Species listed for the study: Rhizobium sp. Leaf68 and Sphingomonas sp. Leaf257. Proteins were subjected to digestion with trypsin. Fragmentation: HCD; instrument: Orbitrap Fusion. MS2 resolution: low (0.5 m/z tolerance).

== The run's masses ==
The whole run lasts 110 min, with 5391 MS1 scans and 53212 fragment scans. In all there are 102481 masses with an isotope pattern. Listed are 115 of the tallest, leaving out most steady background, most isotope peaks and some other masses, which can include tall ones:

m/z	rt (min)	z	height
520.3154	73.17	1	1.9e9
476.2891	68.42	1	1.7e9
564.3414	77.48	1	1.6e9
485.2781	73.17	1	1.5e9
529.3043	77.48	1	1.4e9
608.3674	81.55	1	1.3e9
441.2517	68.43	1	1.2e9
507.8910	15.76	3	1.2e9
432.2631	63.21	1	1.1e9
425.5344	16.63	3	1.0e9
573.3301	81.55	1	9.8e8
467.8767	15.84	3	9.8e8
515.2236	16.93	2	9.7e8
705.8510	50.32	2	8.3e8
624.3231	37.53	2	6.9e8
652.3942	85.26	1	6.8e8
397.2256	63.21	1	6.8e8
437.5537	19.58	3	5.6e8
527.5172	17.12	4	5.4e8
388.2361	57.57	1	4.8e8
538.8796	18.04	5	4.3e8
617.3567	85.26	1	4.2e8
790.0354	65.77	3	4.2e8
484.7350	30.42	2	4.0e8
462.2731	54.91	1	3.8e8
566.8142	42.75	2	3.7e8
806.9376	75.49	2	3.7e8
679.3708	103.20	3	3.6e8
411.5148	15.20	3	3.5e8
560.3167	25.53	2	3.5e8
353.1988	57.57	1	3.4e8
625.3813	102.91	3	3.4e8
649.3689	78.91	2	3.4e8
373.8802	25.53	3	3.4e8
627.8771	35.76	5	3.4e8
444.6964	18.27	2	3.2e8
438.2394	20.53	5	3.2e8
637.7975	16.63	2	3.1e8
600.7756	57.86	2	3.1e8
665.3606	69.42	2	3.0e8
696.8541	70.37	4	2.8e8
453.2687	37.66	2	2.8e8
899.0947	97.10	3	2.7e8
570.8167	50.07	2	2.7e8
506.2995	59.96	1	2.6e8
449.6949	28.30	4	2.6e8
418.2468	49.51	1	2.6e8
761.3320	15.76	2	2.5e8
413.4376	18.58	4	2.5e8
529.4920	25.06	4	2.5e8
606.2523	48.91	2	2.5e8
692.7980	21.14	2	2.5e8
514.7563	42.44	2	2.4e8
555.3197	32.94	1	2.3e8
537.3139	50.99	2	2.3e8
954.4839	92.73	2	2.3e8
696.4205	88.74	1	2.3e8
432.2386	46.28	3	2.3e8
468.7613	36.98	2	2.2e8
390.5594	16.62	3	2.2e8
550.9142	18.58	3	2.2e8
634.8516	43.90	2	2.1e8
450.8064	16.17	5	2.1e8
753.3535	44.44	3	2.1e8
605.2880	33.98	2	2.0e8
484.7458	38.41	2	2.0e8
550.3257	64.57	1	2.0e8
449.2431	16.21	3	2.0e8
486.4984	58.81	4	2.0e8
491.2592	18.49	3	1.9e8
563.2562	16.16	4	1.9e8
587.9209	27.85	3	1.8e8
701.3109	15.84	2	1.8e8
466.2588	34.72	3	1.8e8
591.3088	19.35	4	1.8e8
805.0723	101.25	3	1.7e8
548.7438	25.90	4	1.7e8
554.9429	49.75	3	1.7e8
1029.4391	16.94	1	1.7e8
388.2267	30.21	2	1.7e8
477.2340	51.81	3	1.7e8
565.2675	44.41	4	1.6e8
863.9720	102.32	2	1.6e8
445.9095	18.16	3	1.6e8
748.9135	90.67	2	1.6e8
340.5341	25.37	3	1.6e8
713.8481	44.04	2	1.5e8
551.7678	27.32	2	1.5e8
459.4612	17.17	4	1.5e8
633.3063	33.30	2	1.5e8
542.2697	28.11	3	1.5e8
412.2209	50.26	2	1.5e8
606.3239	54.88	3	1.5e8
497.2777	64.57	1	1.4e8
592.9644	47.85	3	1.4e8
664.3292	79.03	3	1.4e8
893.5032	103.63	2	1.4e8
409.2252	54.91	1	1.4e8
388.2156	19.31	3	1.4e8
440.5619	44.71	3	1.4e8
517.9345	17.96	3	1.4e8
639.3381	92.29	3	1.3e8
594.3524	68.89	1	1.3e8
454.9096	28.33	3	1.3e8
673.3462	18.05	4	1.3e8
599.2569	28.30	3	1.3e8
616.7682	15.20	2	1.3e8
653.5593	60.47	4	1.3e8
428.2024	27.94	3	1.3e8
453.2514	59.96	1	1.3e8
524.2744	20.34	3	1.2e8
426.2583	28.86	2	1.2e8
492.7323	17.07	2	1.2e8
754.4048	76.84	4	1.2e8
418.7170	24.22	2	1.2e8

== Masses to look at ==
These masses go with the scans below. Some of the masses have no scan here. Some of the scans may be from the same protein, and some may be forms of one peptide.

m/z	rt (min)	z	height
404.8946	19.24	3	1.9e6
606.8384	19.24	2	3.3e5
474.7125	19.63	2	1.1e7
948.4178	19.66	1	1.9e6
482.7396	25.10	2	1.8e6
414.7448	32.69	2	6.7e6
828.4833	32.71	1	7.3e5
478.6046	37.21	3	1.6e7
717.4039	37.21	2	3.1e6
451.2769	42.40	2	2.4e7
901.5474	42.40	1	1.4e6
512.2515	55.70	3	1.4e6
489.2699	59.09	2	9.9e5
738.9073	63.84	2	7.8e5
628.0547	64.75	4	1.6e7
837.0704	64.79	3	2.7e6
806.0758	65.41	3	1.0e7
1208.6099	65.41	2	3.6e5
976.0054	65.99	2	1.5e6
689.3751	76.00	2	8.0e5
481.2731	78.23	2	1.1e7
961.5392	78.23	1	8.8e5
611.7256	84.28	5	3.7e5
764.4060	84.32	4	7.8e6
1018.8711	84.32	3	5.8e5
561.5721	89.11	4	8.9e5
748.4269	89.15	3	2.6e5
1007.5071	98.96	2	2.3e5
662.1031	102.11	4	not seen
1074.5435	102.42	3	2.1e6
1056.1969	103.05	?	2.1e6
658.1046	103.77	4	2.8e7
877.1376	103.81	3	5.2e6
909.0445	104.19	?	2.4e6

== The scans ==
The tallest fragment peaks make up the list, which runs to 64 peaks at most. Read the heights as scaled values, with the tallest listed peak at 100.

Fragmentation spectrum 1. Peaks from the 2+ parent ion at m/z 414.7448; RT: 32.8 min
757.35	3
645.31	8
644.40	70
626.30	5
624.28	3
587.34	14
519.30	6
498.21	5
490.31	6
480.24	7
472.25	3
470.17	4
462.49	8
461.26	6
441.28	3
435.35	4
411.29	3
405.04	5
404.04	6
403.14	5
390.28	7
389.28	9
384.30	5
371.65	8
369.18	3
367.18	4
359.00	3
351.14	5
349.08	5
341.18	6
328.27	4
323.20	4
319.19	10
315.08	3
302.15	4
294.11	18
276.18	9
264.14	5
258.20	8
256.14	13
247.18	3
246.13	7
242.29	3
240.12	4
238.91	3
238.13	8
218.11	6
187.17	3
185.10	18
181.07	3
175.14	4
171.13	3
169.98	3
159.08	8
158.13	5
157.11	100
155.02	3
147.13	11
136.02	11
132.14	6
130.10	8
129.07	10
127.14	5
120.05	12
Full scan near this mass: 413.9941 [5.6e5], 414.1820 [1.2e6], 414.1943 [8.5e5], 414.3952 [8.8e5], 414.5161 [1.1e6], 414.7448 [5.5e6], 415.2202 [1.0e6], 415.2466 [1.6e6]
Annotated peaks: 129.07: y1-H2O | 147.13: y1 | 157.11: a2 | 185.10: b2 | 242.29: b3 | 258.20: y2-H2O | 276.18: y2 | 294.11: y5 2+ | 389.28: y3 | 472.25: y4-H2O | 490.31: y4 | 587.34: y5 | 644.40: y6 | 645.31: y6 iso1
Best candidate: ALGPTLEK [0.99]
From: Tetratricopeptide repeat protein (HKX05_11315, A0A7Y7QUP0, Sphingomonas sanguinis)

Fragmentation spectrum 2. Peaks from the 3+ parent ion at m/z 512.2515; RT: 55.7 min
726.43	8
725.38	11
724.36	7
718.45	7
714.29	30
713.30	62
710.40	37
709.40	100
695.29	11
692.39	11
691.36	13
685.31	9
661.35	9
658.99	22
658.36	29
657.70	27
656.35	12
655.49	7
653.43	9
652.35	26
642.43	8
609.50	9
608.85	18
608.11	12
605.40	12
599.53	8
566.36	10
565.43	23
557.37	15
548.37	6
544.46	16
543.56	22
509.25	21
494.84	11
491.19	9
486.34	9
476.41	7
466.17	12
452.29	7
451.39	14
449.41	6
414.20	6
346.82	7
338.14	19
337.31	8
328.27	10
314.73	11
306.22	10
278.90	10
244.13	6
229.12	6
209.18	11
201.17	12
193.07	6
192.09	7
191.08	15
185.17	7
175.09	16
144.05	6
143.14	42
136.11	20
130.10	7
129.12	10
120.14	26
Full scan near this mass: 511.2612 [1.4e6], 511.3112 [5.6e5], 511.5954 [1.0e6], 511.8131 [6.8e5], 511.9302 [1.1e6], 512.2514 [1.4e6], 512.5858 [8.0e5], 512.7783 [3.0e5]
Annotated peaks: 120.14: imm F | 136.11: imm Y | 175.09: y1 | 191.08: b2-H2O | 209.18: b2 | 337.31: b4 | 338.14: y2 | 451.39: y3 | 491.19: b6-H2O | 509.25: b6 | 548.37: y4-NH3 | 565.43: y4 | 566.36: y4 iso1 | 599.53: b13 2+ | 652.35: y5 | 653.43: y5 iso1 | 656.35: b7 | 691.36: y6-H2O | 695.29: b8-H2O | 709.40: y6 | 710.40: y6 iso1 | 713.30: b8 | 714.29: b8 iso1
Best candidate: AHGADGFGLGSNLYR [0.99]
From: 2-dehydro-3-deoxy-6-phosphogalactonate aldolase (N4G62_11065, A0ABU5LRK9, Sphingomonas sanguinis)

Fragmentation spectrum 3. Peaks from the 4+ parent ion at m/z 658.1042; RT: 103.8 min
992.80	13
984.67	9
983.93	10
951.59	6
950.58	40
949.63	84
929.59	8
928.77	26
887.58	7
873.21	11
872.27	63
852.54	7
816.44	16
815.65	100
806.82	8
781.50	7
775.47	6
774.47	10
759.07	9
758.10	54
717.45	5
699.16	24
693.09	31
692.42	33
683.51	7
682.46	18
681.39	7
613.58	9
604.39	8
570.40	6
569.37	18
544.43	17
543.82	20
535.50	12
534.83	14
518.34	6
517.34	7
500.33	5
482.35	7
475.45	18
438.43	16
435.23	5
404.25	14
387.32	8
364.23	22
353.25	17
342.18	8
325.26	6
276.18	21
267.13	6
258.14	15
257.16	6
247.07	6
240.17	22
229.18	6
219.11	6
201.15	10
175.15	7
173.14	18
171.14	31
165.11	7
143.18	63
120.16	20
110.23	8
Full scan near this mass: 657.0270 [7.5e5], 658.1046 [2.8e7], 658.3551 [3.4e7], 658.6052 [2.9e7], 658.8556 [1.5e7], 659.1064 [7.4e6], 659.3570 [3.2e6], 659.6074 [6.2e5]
Annotated peaks: 110.23: imm H | 120.16: imm F | 143.18: a2 | 171.14: b2 | 175.15: y1 | 240.17: b3-H2O | 258.14: b3 | 353.25: b4-H2O | 438.43: y12 3+ | 475.45: y9 2+ | 482.35: y4 | 500.33: b5-H2O | 543.82: y10 2+ | 569.37: y5 | 570.40: y5 iso1 | 682.46: y6 | 692.42: y13 2+ | 758.10: y14 2+ | 774.47: b7 | 775.47: b7 iso1 | 781.50: y7 | 815.65: y15 2+ | 852.54: y8 | 872.27: y16 2+ | 887.58: b8 | 928.77: y17 2+ | 949.63: y9 | 950.58: y9 iso1 | 992.80: y18 2+
Best candidate: AVSIFQQLLDMAPEHPAVLSGHIR [0.99]
From: Tetratricopeptide repeat protein (HKX05_11315, A0A7Y7QUP0, Sphingomonas sanguinis)

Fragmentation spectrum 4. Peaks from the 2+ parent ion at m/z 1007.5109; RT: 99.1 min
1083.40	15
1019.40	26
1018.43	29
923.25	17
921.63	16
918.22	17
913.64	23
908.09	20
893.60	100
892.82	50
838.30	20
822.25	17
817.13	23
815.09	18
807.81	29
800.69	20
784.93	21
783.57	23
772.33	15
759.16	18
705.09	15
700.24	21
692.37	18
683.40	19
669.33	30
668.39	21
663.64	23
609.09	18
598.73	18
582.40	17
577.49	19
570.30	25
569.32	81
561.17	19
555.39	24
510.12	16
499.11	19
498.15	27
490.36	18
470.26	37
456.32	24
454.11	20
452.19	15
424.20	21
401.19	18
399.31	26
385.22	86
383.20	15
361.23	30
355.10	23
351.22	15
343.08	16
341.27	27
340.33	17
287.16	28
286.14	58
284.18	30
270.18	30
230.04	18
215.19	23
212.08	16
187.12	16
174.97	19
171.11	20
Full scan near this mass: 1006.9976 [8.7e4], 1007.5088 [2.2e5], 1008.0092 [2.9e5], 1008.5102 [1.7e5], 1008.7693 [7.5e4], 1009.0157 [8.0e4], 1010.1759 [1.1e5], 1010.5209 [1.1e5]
Annotated peaks: 187.12: a2 | 215.19: b2 | 286.14: b3 | 361.23: y2 | 385.22: b4 | 470.26: a5 | 490.36: y3 | 498.15: b5 | 561.17: y4 | 569.32: b6 | 570.30: b6 iso1 | 668.39: b7 | 692.37: y5 | 1018.43: y8
Best candidate: DVAVLAVGGITPDNMAEWR [0.95]
From: 2-dehydro-3-deoxy-6-phosphogalactonate aldolase (N4G62_11065, A0ABU5LRK9, Sphingomonas sanguinis)

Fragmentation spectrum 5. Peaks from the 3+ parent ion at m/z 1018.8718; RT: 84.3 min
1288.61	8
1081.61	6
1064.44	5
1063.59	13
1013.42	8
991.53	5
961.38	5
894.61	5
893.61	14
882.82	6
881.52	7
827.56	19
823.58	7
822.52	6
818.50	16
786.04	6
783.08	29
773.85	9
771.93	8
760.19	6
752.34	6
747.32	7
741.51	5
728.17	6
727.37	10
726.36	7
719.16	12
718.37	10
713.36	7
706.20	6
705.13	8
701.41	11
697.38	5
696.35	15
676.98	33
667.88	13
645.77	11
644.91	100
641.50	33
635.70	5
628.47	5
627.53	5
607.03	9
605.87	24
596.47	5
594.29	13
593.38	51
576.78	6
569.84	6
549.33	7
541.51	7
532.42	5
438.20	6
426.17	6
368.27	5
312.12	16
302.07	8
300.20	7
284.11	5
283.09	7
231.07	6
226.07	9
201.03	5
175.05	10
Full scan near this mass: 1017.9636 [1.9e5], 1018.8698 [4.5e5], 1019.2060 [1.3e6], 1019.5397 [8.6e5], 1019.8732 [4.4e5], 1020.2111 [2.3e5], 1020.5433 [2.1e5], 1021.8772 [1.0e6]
Annotated peaks: 175.05: y1 | 312.12: y2 | 426.17: b5 | 541.51: b11 2+ | 593.38: y5 | 594.29: y5 iso1 | 596.47: y11 2+ | 605.87: b12 2+ | 641.50: b13 2+ | 644.91: y12 2+ | 676.98: b14 2+ | 701.41: y13 2+ | 718.37: b15-H2O 2+ | 727.37: b15 2+ | 752.34: b8 | 783.08: b16-H2O 2+ | 818.50: b17-H2O 2+ | 822.52: y7 | 827.56: b17 2+ | 881.52: b9 | 893.61: y8 | 894.61: y8 iso1 | 1063.59: y10 | 1064.44: y10 iso1 | 1288.61: y12
Best candidate: ALLGAGRIEEAEAATEALPQGLANDPAIHR [0.99]
From: Tetratricopeptide repeat protein (HKX05_11315, A0A7Y7QUP0, Sphingomonas sanguinis)

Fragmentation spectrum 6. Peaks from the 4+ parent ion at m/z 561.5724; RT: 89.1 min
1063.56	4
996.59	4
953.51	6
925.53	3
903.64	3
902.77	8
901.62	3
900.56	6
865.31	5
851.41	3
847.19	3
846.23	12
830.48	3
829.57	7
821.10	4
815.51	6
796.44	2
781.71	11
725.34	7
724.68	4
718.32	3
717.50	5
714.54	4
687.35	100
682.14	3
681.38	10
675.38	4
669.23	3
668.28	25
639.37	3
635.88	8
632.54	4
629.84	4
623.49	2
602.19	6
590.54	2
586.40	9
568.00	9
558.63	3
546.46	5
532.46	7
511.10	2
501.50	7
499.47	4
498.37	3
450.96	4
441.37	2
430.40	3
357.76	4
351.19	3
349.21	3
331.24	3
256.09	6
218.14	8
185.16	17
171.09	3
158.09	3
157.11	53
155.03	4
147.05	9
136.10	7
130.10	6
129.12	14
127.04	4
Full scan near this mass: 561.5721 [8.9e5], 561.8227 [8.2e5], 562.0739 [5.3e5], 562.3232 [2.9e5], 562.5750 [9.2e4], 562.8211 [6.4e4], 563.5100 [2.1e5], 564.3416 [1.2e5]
Annotated peaks: 129.12: y1-H2O | 136.10: imm Y | 147.05: y1 | 157.11: a2 | 185.16: b2 | 218.14: y2 | 331.24: y3 | 357.76: y7 2+ | 430.40: y4 | 568.00: y11 2+ | 586.40: y6 | 635.88: y18 3+ | 668.28: y19 3+ or y13 2+ | 681.38: y20-H2O 3+ or y20-NH3 3+ | 687.35: y20 3+ | 714.54: y7 | 717.50: y14 2+ | 781.71: y15 2+ | 846.23: y16 2+ | 900.56: y9 | 901.62: y9 iso1 | 1063.56: y10
Best candidate: ALGPTLEKVAEAYADKGVVLAK [0.99]
From: Tetratricopeptide repeat protein (HKX05_11315, A0A7Y7QUP0, Sphingomonas sanguinis)

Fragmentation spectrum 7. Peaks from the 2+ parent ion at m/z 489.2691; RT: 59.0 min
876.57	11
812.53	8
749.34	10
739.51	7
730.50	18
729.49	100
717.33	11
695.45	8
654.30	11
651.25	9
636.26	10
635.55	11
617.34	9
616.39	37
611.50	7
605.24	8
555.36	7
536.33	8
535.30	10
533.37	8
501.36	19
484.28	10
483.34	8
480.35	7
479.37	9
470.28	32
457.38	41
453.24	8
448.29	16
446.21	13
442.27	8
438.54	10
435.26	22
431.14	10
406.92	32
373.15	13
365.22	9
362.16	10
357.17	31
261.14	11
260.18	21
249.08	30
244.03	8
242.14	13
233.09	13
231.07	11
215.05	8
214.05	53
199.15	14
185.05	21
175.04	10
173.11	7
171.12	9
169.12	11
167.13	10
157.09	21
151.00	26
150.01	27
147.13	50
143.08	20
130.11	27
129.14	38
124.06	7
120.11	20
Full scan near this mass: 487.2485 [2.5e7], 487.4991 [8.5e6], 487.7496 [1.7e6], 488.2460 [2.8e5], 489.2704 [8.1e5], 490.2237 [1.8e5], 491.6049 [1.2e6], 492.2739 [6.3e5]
Annotated peaks: 129.14: y1-H2O | 147.13: y1 | 231.07: b2-H2O | 249.08: b2 | 260.18: y2 | 362.16: b3 | 365.22: y6 2+ | 373.15: y3 | 483.34: y4-H2O | 484.28: y4-NH3 | 501.36: y4 | 605.24: b5 | 616.39: y5 | 617.34: y5 iso1 | 729.49: y6 | 730.50: y6 iso1 | 876.57: y7
Best candidate: TM(+15.99)LDQLLK [0.99]
From: Tetratricopeptide repeat protein (HKX05_11315, A0A7Y7QUP0, Sphingomonas sanguinis)

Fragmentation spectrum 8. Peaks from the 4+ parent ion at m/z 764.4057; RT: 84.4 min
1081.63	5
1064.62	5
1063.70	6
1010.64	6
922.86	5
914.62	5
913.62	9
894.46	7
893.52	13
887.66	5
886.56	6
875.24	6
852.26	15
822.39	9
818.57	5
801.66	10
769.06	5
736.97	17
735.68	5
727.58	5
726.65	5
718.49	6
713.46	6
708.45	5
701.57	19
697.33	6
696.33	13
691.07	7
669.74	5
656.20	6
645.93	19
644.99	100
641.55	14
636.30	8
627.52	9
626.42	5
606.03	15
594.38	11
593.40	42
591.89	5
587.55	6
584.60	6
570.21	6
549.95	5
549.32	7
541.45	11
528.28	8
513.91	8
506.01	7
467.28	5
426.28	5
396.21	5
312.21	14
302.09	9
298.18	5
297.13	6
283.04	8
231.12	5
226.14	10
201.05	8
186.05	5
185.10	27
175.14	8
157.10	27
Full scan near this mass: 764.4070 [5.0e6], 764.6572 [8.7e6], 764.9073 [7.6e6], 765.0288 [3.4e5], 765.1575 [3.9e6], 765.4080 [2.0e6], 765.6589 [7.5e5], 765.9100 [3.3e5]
Same neutral mass as scan 5, at another charge and at about the same time. Recurring here: that scan's b13 2+, y1, y2, y5, y7, y8, y12 2+ and y13 2+.
Annotated peaks: 157.10: y1-H2O or a2 | 175.14: y1 | 185.10: b2 | 312.21: y2 | 426.28: b5 | 541.45: b11 2+ | 593.40: y5 | 594.38: y5 iso1 | 606.03: b12 2+ | 641.55: b13 2+ | 644.99: y12 2+ | 701.57: y13 2+ | 708.45: y6 | 736.97: y14 2+ | 801.66: y15 2+ | 822.39: y7 | 852.26: y16 2+ | 893.52: y8 | 894.46: y8 iso1 | 1010.64: b10
Best candidate: ALLGAGRIEEAEAATEALPQGLANDPAIHR [0.99]
From: Tetratricopeptide repeat protein (HKX05_11315, A0A7Y7QUP0, Sphingomonas sanguinis)

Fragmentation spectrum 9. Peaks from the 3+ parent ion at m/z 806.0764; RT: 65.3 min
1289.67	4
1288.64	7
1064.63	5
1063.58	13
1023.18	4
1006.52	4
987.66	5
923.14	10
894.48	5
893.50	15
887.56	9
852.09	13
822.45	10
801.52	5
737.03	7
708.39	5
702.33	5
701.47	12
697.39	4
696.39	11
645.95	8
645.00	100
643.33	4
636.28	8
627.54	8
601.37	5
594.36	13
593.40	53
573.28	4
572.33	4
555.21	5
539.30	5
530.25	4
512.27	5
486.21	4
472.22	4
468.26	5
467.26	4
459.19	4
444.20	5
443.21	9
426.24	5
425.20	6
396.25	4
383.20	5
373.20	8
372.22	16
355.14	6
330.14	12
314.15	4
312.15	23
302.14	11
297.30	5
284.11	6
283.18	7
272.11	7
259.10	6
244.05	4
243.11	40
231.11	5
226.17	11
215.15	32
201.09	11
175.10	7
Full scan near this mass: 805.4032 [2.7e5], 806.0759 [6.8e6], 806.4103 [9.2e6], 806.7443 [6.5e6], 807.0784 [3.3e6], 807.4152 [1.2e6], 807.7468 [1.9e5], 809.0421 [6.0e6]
Relative to scan 5, the neutral mass is about 638.39 Da lighter. The peaks in common include that scan's y2, y5, y7, y8, y10, y12, y12 2+ and y13 2+. Moved by the same mass: that scan's b9 to 243.11 (b2 here).
Annotated peaks: 175.10: y1 | 215.15: a2 | 226.17: b2-NH3 | 243.11: b2 | 297.30: y5 2+ | 312.15: y2 | 372.22: b3 | 443.21: b4 | 572.33: b5 | 593.40: y5 | 594.36: y5 iso1 | 636.28: y12-NH3 2+ or y12-H2O 2+ | 643.33: b6 | 645.00: y12 2+ | 696.39: b7-H2O | 697.39: b7-H2O iso1 | 701.47: y13 2+ | 708.39: y6 | 737.03: y14 2+ | 801.52: y15 2+ | 822.45: y7 | 852.09: y16 2+ | 887.56: y17 2+ | 893.50: y8 | 894.48: y8 iso1 | 923.14: y18 2+ | 1006.52: y9 | 1023.18: y20 2+ | 1063.58: y10 | 1064.63: y10 iso1 | 1288.64: y12 | 1289.67: y12 iso1
Best candidate: IEEAEAATEALPQGLANDPAIHR [0.99]
From: Tetratricopeptide repeat protein (HKX05_11315, A0A7Y7QUP0, Sphingomonas sanguinis)

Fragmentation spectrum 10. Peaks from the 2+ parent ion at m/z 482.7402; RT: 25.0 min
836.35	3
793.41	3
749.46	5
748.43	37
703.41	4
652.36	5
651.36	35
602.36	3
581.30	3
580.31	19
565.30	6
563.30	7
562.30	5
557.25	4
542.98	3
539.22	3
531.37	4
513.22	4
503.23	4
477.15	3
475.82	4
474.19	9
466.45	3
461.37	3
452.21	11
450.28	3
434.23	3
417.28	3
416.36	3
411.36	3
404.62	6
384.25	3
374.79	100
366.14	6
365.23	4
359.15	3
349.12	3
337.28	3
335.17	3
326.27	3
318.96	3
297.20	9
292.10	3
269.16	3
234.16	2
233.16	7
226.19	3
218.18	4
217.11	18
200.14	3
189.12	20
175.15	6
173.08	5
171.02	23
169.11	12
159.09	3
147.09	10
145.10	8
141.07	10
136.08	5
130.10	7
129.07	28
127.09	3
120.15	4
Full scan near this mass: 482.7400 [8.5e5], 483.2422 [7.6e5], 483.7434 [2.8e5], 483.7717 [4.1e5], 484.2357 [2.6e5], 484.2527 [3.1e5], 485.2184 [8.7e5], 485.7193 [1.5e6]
Annotated peaks: 120.15: imm F | 129.07: y1-H2O | 147.09: y1 | 189.12: a2 | 217.11: b2 | 365.23: y3 | 374.79: y7 2+ | 434.23: y4-H2O | 452.21: y4 | 513.22: b5 | 562.30: y5-H2O | 563.30: y5-NH3 | 580.31: y5 | 581.30: y5 iso1 | 651.36: y6 | 652.36: y6 iso1 | 748.43: y7 | 749.46: y7 iso1
Best candidate: TDPAQSFAK [0.99]
From: 2-dehydro-3-deoxy-6-phosphogalactonate aldolase (N4G62_11065, A0ABU5LRK9, Sphingomonas sanguinis)

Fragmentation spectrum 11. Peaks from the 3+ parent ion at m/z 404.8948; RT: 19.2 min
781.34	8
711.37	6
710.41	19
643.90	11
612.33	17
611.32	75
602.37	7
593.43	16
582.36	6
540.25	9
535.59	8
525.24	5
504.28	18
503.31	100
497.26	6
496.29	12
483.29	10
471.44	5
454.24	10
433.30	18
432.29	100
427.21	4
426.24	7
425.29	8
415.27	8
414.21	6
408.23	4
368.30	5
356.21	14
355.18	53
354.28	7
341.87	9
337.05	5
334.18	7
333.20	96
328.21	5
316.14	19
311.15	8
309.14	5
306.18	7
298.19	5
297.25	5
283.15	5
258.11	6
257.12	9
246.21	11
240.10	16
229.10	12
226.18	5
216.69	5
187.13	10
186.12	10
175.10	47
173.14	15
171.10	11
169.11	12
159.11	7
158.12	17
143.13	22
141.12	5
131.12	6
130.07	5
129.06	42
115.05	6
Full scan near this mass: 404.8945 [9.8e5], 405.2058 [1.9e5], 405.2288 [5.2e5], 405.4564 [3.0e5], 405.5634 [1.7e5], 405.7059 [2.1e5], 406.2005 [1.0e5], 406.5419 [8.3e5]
Annotated peaks: 129.06: b2 | 158.12: y1-NH3 | 175.10: y1 | 216.69: y4 2+ | 229.10: y2-NH3 or a3 | 246.21: y2 | 257.12: b3 | 306.18: b7 2+ | 316.14: y3-NH3 | 333.20: y3 | 354.28: b4 | 408.23: b5-NH3 | 414.21: y4-H2O | 415.27: y4-NH3 | 425.29: b5 | 432.29: y4 | 433.30: y4 iso1 | 496.29: b6 | 503.31: y5 | 504.28: y5 iso1 | 602.37: y6 | 611.32: b7 | 612.33: b7 iso1 | 710.41: b8 | 711.37: b8 iso1 | 781.34: b9
Best candidate: AGKPAADVAVSAR [0.99]
From: 2-dehydro-3-deoxy-6-phosphogalactonate aldolase (N4G62_11065, A0ABU5LRK9, Sphingomonas sanguinis)

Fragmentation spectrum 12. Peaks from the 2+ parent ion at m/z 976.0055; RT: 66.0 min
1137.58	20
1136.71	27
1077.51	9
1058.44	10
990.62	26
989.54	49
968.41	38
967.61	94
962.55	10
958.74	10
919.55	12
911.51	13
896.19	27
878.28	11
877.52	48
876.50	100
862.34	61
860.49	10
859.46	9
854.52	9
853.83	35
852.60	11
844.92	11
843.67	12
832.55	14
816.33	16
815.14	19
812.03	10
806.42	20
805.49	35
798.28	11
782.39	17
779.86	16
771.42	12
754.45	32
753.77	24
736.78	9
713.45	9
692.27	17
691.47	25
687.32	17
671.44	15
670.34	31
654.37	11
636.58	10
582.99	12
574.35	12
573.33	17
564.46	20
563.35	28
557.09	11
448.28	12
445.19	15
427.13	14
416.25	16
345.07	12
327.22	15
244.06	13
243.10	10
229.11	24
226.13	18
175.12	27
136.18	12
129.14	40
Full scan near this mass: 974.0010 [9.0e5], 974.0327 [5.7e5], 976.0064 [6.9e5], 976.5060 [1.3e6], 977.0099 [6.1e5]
Annotated peaks: 175.12: y1 | 229.11: b2 | 416.25: y3 | 427.13: b4-H2O | 445.19: b4 | 563.35: y4 | 573.33: b5 | 670.34: b6-NH3 | 671.44: b6-NH3 iso1 | 687.32: b6 | 691.47: y5 | 805.49: y6 | 806.42: y6 iso1 | 859.46: y7-NH3 | 862.34: y14 2+ | 876.50: y7 | 877.52: y7 iso1 | 919.55: y15 2+ | 962.55: b8 | 989.54: y8 | 990.62: y8 iso1 | 1058.44: b9-NH3 | 1136.71: y9 | 1137.58: y9 iso1
Best candidate: IDTDKNQFIANQFQIR [0.99]
From: Tetratricopeptide repeat protein (HKX05_11315, A0A7Y7QUP0, Sphingomonas sanguinis)

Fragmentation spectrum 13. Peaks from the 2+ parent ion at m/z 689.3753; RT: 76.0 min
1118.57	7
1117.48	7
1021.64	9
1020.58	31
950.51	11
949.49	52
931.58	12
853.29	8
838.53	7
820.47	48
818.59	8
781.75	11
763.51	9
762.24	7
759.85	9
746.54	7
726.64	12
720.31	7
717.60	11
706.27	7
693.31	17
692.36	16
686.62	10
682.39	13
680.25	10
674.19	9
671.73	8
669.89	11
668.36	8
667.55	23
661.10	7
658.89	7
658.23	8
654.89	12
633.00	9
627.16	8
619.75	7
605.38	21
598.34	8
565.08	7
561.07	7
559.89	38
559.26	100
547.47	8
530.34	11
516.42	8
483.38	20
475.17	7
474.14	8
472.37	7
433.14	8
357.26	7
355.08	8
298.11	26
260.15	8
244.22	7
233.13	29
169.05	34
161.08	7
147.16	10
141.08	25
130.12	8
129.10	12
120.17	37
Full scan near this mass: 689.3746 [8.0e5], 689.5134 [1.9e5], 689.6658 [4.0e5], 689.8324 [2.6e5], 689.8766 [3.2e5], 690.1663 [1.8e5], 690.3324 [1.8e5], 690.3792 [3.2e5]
Annotated peaks: 120.17: imm F | 129.10: y1-H2O | 147.16: y1 | 233.13: a2 | 260.15: y2 | 530.34: a5 | 559.26: y11 2+ | 598.34: b6-NH3 | 605.38: y5 | 633.00: y12 2+ | 680.25: precursor-H2O 2+ | 692.36: y6 | 746.54: y7-NH3 | 763.51: y7 | 820.47: y8 | 931.58: y9-H2O | 949.49: y9 | 950.51: y9 iso1 | 1020.58: y10 | 1021.64: y10 iso1 | 1117.48: y11 | 1118.57: b11
Best candidate: LFPAEGASPTFLK [0.99]
From: 2-dehydro-3-deoxy-6-phosphogalactonate aldolase (N4G62_11065, A0ABU5LRK9, Sphingomonas sanguinis)

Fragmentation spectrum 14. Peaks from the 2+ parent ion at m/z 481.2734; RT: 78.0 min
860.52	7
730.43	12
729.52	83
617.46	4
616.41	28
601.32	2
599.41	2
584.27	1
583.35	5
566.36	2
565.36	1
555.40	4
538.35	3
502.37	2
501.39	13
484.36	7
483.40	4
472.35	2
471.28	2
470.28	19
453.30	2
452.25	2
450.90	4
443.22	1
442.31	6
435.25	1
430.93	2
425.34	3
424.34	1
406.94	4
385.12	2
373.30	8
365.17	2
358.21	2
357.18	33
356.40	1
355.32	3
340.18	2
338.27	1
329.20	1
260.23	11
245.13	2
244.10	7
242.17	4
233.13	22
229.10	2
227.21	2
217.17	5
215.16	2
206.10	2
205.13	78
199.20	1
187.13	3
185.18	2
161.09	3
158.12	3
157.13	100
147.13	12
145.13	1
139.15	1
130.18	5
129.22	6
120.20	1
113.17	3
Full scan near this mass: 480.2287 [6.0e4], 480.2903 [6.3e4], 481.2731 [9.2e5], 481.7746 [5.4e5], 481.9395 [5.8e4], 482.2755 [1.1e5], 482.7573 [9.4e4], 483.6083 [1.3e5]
Against scan 7, this peptide measures about 15.99 Da lighter. The peaks in common include that scan's y1, y2, y3, y4, y5 and y6. Moved by the same mass: scan 7's b2 to 233.13, y7 to 860.52.
Annotated peaks: 129.22: y1-H2O | 147.13: y1 | 205.13: a2 | 233.13: b2 | 242.17: y2-H2O | 260.23: y2 | 355.32: y3-H2O | 373.30: y3 | 483.40: y4-H2O | 484.36: y4-NH3 | 501.39: y4 | 502.37: y4 iso1 | 616.41: y5 | 617.46: y5 iso1 | 729.52: y6 | 730.43: y6 iso1 | 860.52: y7
Best candidate: TMLDQLLK [0.99]
From: Tetratricopeptide repeat protein (HKX05_11315, A0A7Y7QUP0, Sphingomonas sanguinis)

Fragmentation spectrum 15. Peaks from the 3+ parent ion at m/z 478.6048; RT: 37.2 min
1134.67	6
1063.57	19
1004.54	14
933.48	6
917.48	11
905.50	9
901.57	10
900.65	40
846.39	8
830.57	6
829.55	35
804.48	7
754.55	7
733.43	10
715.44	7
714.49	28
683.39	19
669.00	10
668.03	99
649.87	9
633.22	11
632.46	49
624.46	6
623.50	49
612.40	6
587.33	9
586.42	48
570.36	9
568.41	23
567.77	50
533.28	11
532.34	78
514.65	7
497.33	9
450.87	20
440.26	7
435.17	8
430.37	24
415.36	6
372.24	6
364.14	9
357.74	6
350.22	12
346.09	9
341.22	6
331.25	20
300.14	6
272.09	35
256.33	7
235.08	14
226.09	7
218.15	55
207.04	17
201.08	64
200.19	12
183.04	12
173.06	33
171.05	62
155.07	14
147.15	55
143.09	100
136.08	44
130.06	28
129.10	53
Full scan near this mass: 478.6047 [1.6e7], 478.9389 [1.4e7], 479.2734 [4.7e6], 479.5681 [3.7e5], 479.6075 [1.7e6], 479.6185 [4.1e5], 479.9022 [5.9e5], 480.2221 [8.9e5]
Compared with scan 6, this peptide measures about 809.47 Da lighter. The peaks in common include that scan's y3, y4, y6, y7, y7 2+, y9, y10 and y11 2+.
Annotated peaks: 129.10: y1-H2O | 136.08: imm Y | 143.09: a2 | 147.15: y1 | 171.05: b2 | 200.19: y2-H2O | 218.15: y2 | 272.09: a3 | 300.14: b3 | 331.25: y3 | 357.74: y7 2+ | 415.36: y8 2+ | 430.37: y4 | 450.87: y9 2+ | 532.34: y10 2+ | 567.77: y11 2+ | 586.42: y6 | 632.46: y12 2+ | 668.03: y13 2+ | 714.49: y7 | 715.44: y7 iso1 | 829.55: y8 | 830.57: y8 iso1 | 900.65: y9 | 901.57: y9 iso1 | 905.50: b9 | 1004.54: b10 | 1063.57: y10 | 1134.67: y11
Best candidate: VAEAYADKGVVLAK [0.99]
From: Tetratricopeptide repeat protein (HKX05_11315, A0A7Y7QUP0, Sphingomonas sanguinis)

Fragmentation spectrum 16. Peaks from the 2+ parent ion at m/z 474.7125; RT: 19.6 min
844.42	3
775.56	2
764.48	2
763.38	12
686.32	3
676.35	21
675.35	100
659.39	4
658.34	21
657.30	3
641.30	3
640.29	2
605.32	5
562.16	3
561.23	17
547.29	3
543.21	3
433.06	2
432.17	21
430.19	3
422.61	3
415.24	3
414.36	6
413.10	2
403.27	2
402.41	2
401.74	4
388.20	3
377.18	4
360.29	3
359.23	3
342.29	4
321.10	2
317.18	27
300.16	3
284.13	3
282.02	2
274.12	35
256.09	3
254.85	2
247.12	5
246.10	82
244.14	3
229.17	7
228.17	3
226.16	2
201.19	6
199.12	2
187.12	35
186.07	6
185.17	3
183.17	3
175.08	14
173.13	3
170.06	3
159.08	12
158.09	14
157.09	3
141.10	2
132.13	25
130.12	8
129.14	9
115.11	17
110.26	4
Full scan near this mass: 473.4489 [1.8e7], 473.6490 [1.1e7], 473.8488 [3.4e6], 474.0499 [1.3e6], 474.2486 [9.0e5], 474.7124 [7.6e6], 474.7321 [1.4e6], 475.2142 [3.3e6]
Annotated peaks: 157.09: y1-H2O | 158.09: y1-NH3 | 159.08: imm W | 175.08: y1 | 228.17: y2-H2O | 229.17: y2-NH3 | 246.10: y2 or a2 | 256.09: b2-H2O | 274.12: b2 | 300.16: y3-NH3 | 317.18: y3 | 388.20: b3 | 432.17: y4 | 433.06: y4 iso1 | 543.21: y5-H2O | 561.23: y5 | 562.16: y5 iso1 | 657.30: y6-H2O | 658.34: y6-NH3 | 659.39: y6-NH3 iso1 | 675.35: y6 | 676.35: y6 iso1 | 844.42: y7-NH3
Best candidate: SWNEDAAR [0.99]
From: a variant or close relative of Tetratricopeptide repeat protein (HKX05_11315, A0A7Y7QUP0, Sphingomonas sanguinis)

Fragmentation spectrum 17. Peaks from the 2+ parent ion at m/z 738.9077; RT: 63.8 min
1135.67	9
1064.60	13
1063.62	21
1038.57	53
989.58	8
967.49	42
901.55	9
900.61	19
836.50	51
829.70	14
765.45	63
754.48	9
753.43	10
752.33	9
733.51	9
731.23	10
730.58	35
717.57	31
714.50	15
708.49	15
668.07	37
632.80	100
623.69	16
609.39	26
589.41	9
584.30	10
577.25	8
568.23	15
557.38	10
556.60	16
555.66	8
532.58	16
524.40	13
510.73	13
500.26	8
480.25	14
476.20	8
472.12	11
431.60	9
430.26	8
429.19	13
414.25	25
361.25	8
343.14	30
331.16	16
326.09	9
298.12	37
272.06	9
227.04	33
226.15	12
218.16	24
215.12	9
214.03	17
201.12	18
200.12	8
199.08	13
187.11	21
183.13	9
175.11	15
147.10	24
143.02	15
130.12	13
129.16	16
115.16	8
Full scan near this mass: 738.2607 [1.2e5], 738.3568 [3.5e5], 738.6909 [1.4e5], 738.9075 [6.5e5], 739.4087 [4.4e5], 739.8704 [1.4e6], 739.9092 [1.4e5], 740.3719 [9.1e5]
Against scan 15, the neutral mass is about 43.01 Da heavier. Shared peaks include that scan's y3, y4, y7, y9, y10, y10 2+, y12 2+ and y13 2+. Moved by the same mass: scan 15's b2 to 214.03, b3 to 343.14.
Annotated peaks: 115.16: a1 | 129.16: y1-H2O | 143.02: b1 | 147.10: y1 | 201.12: y2-NH3 | 214.03: b2 | 218.16: y2 | 331.16: y3 | 343.14: b3 | 414.25: b4 | 430.26: y4 | 532.58: y10 2+ | 577.25: b5 | 632.80: y12 2+ | 668.07: y13 2+ | 714.50: y7 | 900.61: y9 | 901.55: y9 iso1 | 1063.62: y10 | 1064.60: y10 iso1
Best candidate: (+43.01)-VAEAYADKGVVLAK [0.85]; alternatively anything else [0.15]
From: Tetratricopeptide repeat protein (HKX05_11315, A0A7Y7QUP0, Sphingomonas sanguinis)

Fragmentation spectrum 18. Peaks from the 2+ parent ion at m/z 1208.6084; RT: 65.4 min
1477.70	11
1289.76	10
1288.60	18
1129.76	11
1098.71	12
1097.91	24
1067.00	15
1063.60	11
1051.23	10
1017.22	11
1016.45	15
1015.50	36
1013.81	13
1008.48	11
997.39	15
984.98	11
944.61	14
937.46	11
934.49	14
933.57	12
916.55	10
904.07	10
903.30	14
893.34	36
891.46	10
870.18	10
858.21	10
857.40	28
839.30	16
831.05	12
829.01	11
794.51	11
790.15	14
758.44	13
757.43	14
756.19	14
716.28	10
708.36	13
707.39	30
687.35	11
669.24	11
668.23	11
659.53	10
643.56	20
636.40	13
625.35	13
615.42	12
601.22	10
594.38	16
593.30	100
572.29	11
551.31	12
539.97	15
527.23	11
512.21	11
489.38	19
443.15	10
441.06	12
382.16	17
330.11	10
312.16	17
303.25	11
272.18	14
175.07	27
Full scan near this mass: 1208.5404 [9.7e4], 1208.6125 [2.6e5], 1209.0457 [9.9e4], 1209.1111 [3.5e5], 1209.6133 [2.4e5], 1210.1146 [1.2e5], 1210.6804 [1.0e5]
Same neutral mass as scan 9, at another charge and at about the same time. The peaks in common include scan 9's b4, b5, y1, y2, y5, y8, y10 and y12.
Annotated peaks: 175.07: y1 | 312.16: y2 | 443.15: b4 | 572.29: b5 | 593.30: y5 | 594.38: y5 iso1 | 625.35: b6-H2O | 893.34: y8 | 944.61: b9 | 997.39: b10-H2O | 1015.50: b10 | 1016.45: b10 iso1 | 1063.60: y10 | 1288.60: y12 | 1289.76: y12 iso1
Best candidate: IEEAEAATEALPQGLANDPAIHR [0.99]
From: Tetratricopeptide repeat protein (HKX05_11315, A0A7Y7QUP0, Sphingomonas sanguinis)

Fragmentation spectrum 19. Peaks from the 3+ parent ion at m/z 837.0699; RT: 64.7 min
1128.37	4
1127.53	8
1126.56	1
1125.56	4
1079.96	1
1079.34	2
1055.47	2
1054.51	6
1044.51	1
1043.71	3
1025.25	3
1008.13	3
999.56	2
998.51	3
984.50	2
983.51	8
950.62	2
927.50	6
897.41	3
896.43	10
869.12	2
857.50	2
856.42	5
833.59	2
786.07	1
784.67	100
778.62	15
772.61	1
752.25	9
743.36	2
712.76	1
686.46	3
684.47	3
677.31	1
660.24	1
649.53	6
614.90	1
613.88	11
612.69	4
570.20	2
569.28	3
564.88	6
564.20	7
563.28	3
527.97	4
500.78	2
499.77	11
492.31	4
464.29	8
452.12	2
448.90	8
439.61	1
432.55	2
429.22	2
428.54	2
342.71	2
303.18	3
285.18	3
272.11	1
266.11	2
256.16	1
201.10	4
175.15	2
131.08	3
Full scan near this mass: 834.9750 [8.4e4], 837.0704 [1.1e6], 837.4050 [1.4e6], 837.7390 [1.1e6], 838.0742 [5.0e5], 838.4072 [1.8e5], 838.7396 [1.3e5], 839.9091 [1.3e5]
Annotated peaks: 131.08: a2 | 175.15: y1 | 303.18: y2 | 448.90: y7 2+ | 492.31: y8 2+ | 527.97: y9 2+ | 563.28: y10 2+ | 569.28: y4 | 752.25: y22 3+ | 778.62: y23-H2O 3+ | 784.67: y23 3+ | 833.59: y16 2+ | 896.43: y7 | 897.41: y7 iso1 | 983.51: y8 | 984.50: y8 iso1 | 1008.13: y19 2+ | 1043.71: y20 2+ | 1054.51: y9 | 1055.47: y9 iso1 | 1079.34: y21 2+ | 1125.56: y10 | 1126.56: y10 iso1 | 1127.53: y22 2+
Best candidate: SAPPAADYAGLAAEVAASPDDHEKR [0.99]
From: Tetratricopeptide repeat protein (HKX05_11315, A0A7Y7QUP0, Sphingomonas sanguinis)

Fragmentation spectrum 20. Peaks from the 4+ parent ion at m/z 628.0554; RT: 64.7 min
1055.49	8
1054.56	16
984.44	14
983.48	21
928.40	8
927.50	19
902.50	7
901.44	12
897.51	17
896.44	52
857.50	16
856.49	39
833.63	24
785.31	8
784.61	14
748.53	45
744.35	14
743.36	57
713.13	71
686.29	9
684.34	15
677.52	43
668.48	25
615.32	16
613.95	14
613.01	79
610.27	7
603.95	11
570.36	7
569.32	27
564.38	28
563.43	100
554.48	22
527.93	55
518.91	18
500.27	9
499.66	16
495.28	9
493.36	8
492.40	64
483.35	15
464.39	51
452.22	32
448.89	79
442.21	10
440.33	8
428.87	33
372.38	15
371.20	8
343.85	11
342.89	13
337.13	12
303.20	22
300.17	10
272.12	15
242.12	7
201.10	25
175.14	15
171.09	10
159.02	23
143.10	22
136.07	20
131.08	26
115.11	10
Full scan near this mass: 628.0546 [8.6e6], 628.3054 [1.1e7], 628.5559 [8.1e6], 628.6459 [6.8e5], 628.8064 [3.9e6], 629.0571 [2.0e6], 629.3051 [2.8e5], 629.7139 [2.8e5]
Same neutral mass as scan 19, in a different charge state and at about the same time. Shared peaks include that scan's y7 2+, y8, y8 2+, y9, y9 2+, y10 2+, y16 2+ and y23 3+.
Annotated peaks: 131.08: a2 | 136.07: imm Y | 159.02: b2 | 175.14: y1 | 303.20: y2 | 342.89: y5 2+ | 448.89: y7 2+ | 452.22: y12 3+ | 492.40: y8 2+ | 495.28: b6 | 527.93: y9 2+ | 563.43: y10 2+ | 569.32: y4 | 570.36: y4 iso1 | 610.27: b7 | 613.01: y11 2+ | 668.48: y12-H2O 2+ | 677.52: y12 2+ | 684.34: y5 | 713.13: y13 2+ | 748.53: y14 2+ | 784.61: y23 3+ | 833.63: y16 2+ | 896.44: y7 | 897.51: y7 iso1 | 901.44: b10 | 902.50: b10 iso1 | 983.48: y8 | 984.44: y8 iso1 | 1054.56: y9 | 1055.49: y9 iso1
Best candidate: SAPPAADYAGLAAEVAASPDDHEKR [0.99]
From: Tetratricopeptide repeat protein (HKX05_11315, A0A7Y7QUP0, Sphingomonas sanguinis)

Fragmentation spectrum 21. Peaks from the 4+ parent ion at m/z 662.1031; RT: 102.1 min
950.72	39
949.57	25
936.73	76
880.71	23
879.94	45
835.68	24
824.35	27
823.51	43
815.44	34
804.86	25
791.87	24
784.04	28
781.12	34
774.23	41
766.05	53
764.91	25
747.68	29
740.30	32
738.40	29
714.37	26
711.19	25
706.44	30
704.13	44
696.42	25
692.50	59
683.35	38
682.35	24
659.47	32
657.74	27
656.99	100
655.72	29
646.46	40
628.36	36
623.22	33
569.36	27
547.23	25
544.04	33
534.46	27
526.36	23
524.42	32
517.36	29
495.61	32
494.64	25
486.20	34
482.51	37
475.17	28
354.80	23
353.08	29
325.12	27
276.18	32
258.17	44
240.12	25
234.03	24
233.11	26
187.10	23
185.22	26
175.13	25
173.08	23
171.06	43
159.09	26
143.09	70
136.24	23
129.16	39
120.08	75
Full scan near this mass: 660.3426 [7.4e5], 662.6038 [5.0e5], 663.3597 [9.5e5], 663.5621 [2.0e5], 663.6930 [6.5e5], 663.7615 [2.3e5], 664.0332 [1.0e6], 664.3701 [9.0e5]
Against scan 3, this peptide measures about 16.00 Da heavier. Shared peaks include scan 3's b7, y1, y4, y5, y6, y9, y10 2+ and y13 2+. Moved by the same mass, divided by the ion's charge: that scan's y14 2+ to 766.05, y15 2+ to 823.51, y16 2+ to 879.94, y17 2+ to 936.73.
Annotated peaks: 120.08: imm F | 143.09: a2 | 171.06: b2 | 175.13: y1 | 240.12: b3-H2O | 258.17: b3 | 482.51: y4 | 544.04: y10 2+ | 569.36: y5 | 628.36: b6-H2O | 646.46: b6 | 656.99: y12 2+ | 657.74: precursor-H2O 4+ | 682.35: y6 | 692.50: y13 2+ | 766.05: y14 2+ | 774.23: b7 | 823.51: y15 2+ | 879.94: y16 2+ | 936.73: y17 2+ | 949.57: y9
Best candidate: AVSIFQQLLDM(+15.99)APEHPAVLSGHIR [0.99]
From: Tetratricopeptide repeat protein (HKX05_11315, A0A7Y7QUP0, Sphingomonas sanguinis)

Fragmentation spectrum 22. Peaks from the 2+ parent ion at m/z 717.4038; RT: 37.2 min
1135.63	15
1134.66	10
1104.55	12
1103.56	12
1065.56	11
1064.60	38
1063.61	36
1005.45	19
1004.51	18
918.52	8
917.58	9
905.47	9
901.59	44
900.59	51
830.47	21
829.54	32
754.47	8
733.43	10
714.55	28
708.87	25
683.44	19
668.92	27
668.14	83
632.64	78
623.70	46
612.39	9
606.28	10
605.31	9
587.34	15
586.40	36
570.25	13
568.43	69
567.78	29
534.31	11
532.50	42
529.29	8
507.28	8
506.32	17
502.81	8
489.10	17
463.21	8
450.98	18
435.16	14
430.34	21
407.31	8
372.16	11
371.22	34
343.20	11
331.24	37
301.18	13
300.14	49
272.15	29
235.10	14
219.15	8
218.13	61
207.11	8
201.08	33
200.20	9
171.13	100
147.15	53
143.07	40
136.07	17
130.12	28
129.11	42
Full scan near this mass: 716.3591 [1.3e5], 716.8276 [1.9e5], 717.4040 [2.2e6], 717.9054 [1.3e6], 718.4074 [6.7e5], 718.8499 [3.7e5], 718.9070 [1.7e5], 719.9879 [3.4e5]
The same neutral mass as scan 15, at another charge and at about the same time. Recurring here: scan 15's y9, y9 2+, y10, y10 2+, y11, y11 2+, y12 2+ and y13 2+.
Annotated peaks: 129.11: y1-H2O | 136.07: imm Y | 143.07: a2 | 147.15: y1 | 171.13: b2 | 200.20: y2-H2O | 218.13: y2 | 272.15: a3 | 300.14: b3 | 331.24: y3 | 343.20: a4 | 371.22: b4 | 372.16: b4 iso1 | 430.34: y4 | 450.98: y9 2+ | 502.81: b10 2+ | 506.32: a5 | 529.29: y5 | 532.50: y10 2+ | 534.31: b5 | 567.78: y11 2+ | 568.43: y6-H2O | 586.40: y6 | 605.31: b6 | 632.64: y12 2+ | 668.14: y13 2+ | 714.55: y7 | 829.54: y8 | 900.59: y9 | 905.47: b9 | 1004.51: b10 | 1063.61: y10 | 1103.56: b11 | 1134.66: y11
Best candidate: VAEAYADKGVVLAK [0.99]
From: Tetratricopeptide repeat protein (HKX05_11315, A0A7Y7QUP0, Sphingomonas sanguinis)

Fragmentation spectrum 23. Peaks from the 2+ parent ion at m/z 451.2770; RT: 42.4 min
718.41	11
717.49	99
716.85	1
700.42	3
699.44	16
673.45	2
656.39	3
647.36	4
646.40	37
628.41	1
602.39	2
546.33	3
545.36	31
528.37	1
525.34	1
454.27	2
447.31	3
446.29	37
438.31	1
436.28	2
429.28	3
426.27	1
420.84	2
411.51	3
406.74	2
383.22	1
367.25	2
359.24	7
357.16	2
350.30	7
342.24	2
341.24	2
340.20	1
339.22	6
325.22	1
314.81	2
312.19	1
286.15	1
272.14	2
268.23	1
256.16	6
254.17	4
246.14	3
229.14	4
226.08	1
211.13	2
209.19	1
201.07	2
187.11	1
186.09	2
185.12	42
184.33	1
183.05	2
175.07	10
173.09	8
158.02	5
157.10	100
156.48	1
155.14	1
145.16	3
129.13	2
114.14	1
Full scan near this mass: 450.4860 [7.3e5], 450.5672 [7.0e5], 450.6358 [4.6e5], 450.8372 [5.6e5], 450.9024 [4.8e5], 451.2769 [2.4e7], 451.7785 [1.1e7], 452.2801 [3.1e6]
Annotated peaks: 157.10: a2 | 175.07: y1 | 185.12: b2 | 229.14: y2-NH3 | 246.14: y2 | 256.16: b3 | 339.22: b4-H2O | 341.24: y3-H2O | 342.24: y3-NH3 | 359.24: y3 | 429.28: y4-NH3 | 446.29: y4 | 447.31: y4 iso1 | 545.36: y5 | 546.33: y5 iso1 | 646.40: y6 | 647.36: y6 iso1 | 656.39: b7 | 699.44: y7-H2O or a8 | 717.49: y7 | 718.41: y7 iso1
Best candidate: AIATVSLAR [0.99]
From: Tetratricopeptide repeat protein (HKX05_11315, A0A7Y7QUP0, Sphingomonas sanguinis)

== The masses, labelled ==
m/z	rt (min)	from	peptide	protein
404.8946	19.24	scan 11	AGKPAADVAVSAR	2-dehydro-3-deoxy-6-phosphogalactonate aldolase (A0ABU5LRK9)
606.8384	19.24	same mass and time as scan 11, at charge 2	AGKPAADVAVSAR	2-dehydro-3-deoxy-6-phosphogalactonate aldolase (A0ABU5LRK9)
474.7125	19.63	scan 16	SWNEDAAR	a variant or close relative of Tetratricopeptide repeat protein (A0A7Y7QUP0)
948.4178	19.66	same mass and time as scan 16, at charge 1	SWNEDAAR	a variant or close relative of Tetratricopeptide repeat protein (A0A7Y7QUP0)
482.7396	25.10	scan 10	TDPAQSFAK	2-dehydro-3-deoxy-6-phosphogalactonate aldolase (A0ABU5LRK9)
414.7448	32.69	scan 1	ALGPTLEK	Tetratricopeptide repeat protein (A0A7Y7QUP0)
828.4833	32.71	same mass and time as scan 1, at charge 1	ALGPTLEK	Tetratricopeptide repeat protein (A0A7Y7QUP0)
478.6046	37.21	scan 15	VAEAYADKGVVLAK	Tetratricopeptide repeat protein (A0A7Y7QUP0)
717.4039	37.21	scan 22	VAEAYADKGVVLAK	Tetratricopeptide repeat protein (A0A7Y7QUP0)
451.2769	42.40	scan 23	AIATVSLAR	Tetratricopeptide repeat protein (A0A7Y7QUP0)
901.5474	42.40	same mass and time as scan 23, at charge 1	AIATVSLAR	Tetratricopeptide repeat protein (A0A7Y7QUP0)
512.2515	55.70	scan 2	AHGADGFGLGSNLYR	2-dehydro-3-deoxy-6-phosphogalactonate aldolase (A0ABU5LRK9)
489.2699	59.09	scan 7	TM(+15.99)LDQLLK	Tetratricopeptide repeat protein (A0A7Y7QUP0)
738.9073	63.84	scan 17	(+43.01)-VAEAYADKGVVLAK	Tetratricopeptide repeat protein (A0A7Y7QUP0)
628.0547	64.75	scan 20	SAPPAADYAGLAAEVAASPDDHEKR	Tetratricopeptide repeat protein (A0A7Y7QUP0)
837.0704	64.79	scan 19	SAPPAADYAGLAAEVAASPDDHEKR	Tetratricopeptide repeat protein (A0A7Y7QUP0)
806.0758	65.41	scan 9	IEEAEAATEALPQGLANDPAIHR	Tetratricopeptide repeat protein (A0A7Y7QUP0)
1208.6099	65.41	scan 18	IEEAEAATEALPQGLANDPAIHR	Tetratricopeptide repeat protein (A0A7Y7QUP0)
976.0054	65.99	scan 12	IDTDKNQFIANQFQIR	Tetratricopeptide repeat protein (A0A7Y7QUP0)
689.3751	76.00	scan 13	LFPAEGASPTFLK	2-dehydro-3-deoxy-6-phosphogalactonate aldolase (A0ABU5LRK9)
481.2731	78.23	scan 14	TMLDQLLK	Tetratricopeptide repeat protein (A0A7Y7QUP0)
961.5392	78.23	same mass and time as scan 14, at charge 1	TMLDQLLK	Tetratricopeptide repeat protein (A0A7Y7QUP0)
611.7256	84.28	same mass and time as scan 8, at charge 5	ALLGAGRIEEAEAATEALPQGLANDPAIHR	Tetratricopeptide repeat protein (A0A7Y7QUP0)
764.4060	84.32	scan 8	ALLGAGRIEEAEAATEALPQGLANDPAIHR	Tetratricopeptide repeat protein (A0A7Y7QUP0)
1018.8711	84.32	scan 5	ALLGAGRIEEAEAATEALPQGLANDPAIHR	Tetratricopeptide repeat protein (A0A7Y7QUP0)
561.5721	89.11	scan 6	ALGPTLEKVAEAYADKGVVLAK	Tetratricopeptide repeat protein (A0A7Y7QUP0)
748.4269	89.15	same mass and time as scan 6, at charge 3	ALGPTLEKVAEAYADKGVVLAK	Tetratricopeptide repeat protein (A0A7Y7QUP0)
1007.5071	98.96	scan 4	DVAVLAVGGITPDNMAEWR	2-dehydro-3-deoxy-6-phosphogalactonate aldolase (A0ABU5LRK9)
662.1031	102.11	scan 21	AVSIFQQLLDM(+15.99)APEHPAVLSGHIR	Tetratricopeptide repeat protein (A0A7Y7QUP0)
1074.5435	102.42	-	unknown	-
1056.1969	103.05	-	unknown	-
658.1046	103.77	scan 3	AVSIFQQLLDMAPEHPAVLSGHIR	Tetratricopeptide repeat protein (A0A7Y7QUP0)
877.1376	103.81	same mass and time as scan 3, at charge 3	AVSIFQQLLDMAPEHPAVLSGHIR	Tetratricopeptide repeat protein (A0A7Y7QUP0)
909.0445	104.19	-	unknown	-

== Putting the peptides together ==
- Scans 1, 3, 5, 6, 7, 8, 9, 12, 14, 15, 16, 17, 18, 19, 20, 21, 22 and 23: 11 peptides of Tetratricopeptide repeat protein (HKX05_11315, A0A7Y7QUP0, Sphingomonas sanguinis) or of its close relatives.
- Scans 2, 4, 10, 11 and 13: 5 peptides of 2-dehydro-3-deoxy-6-phosphogalactonate aldolase (N4G62_11065, A0ABU5LRK9, Sphingomonas sanguinis). These scans cover residues 2-10, 135-147 and 156-202 of its 209 residues.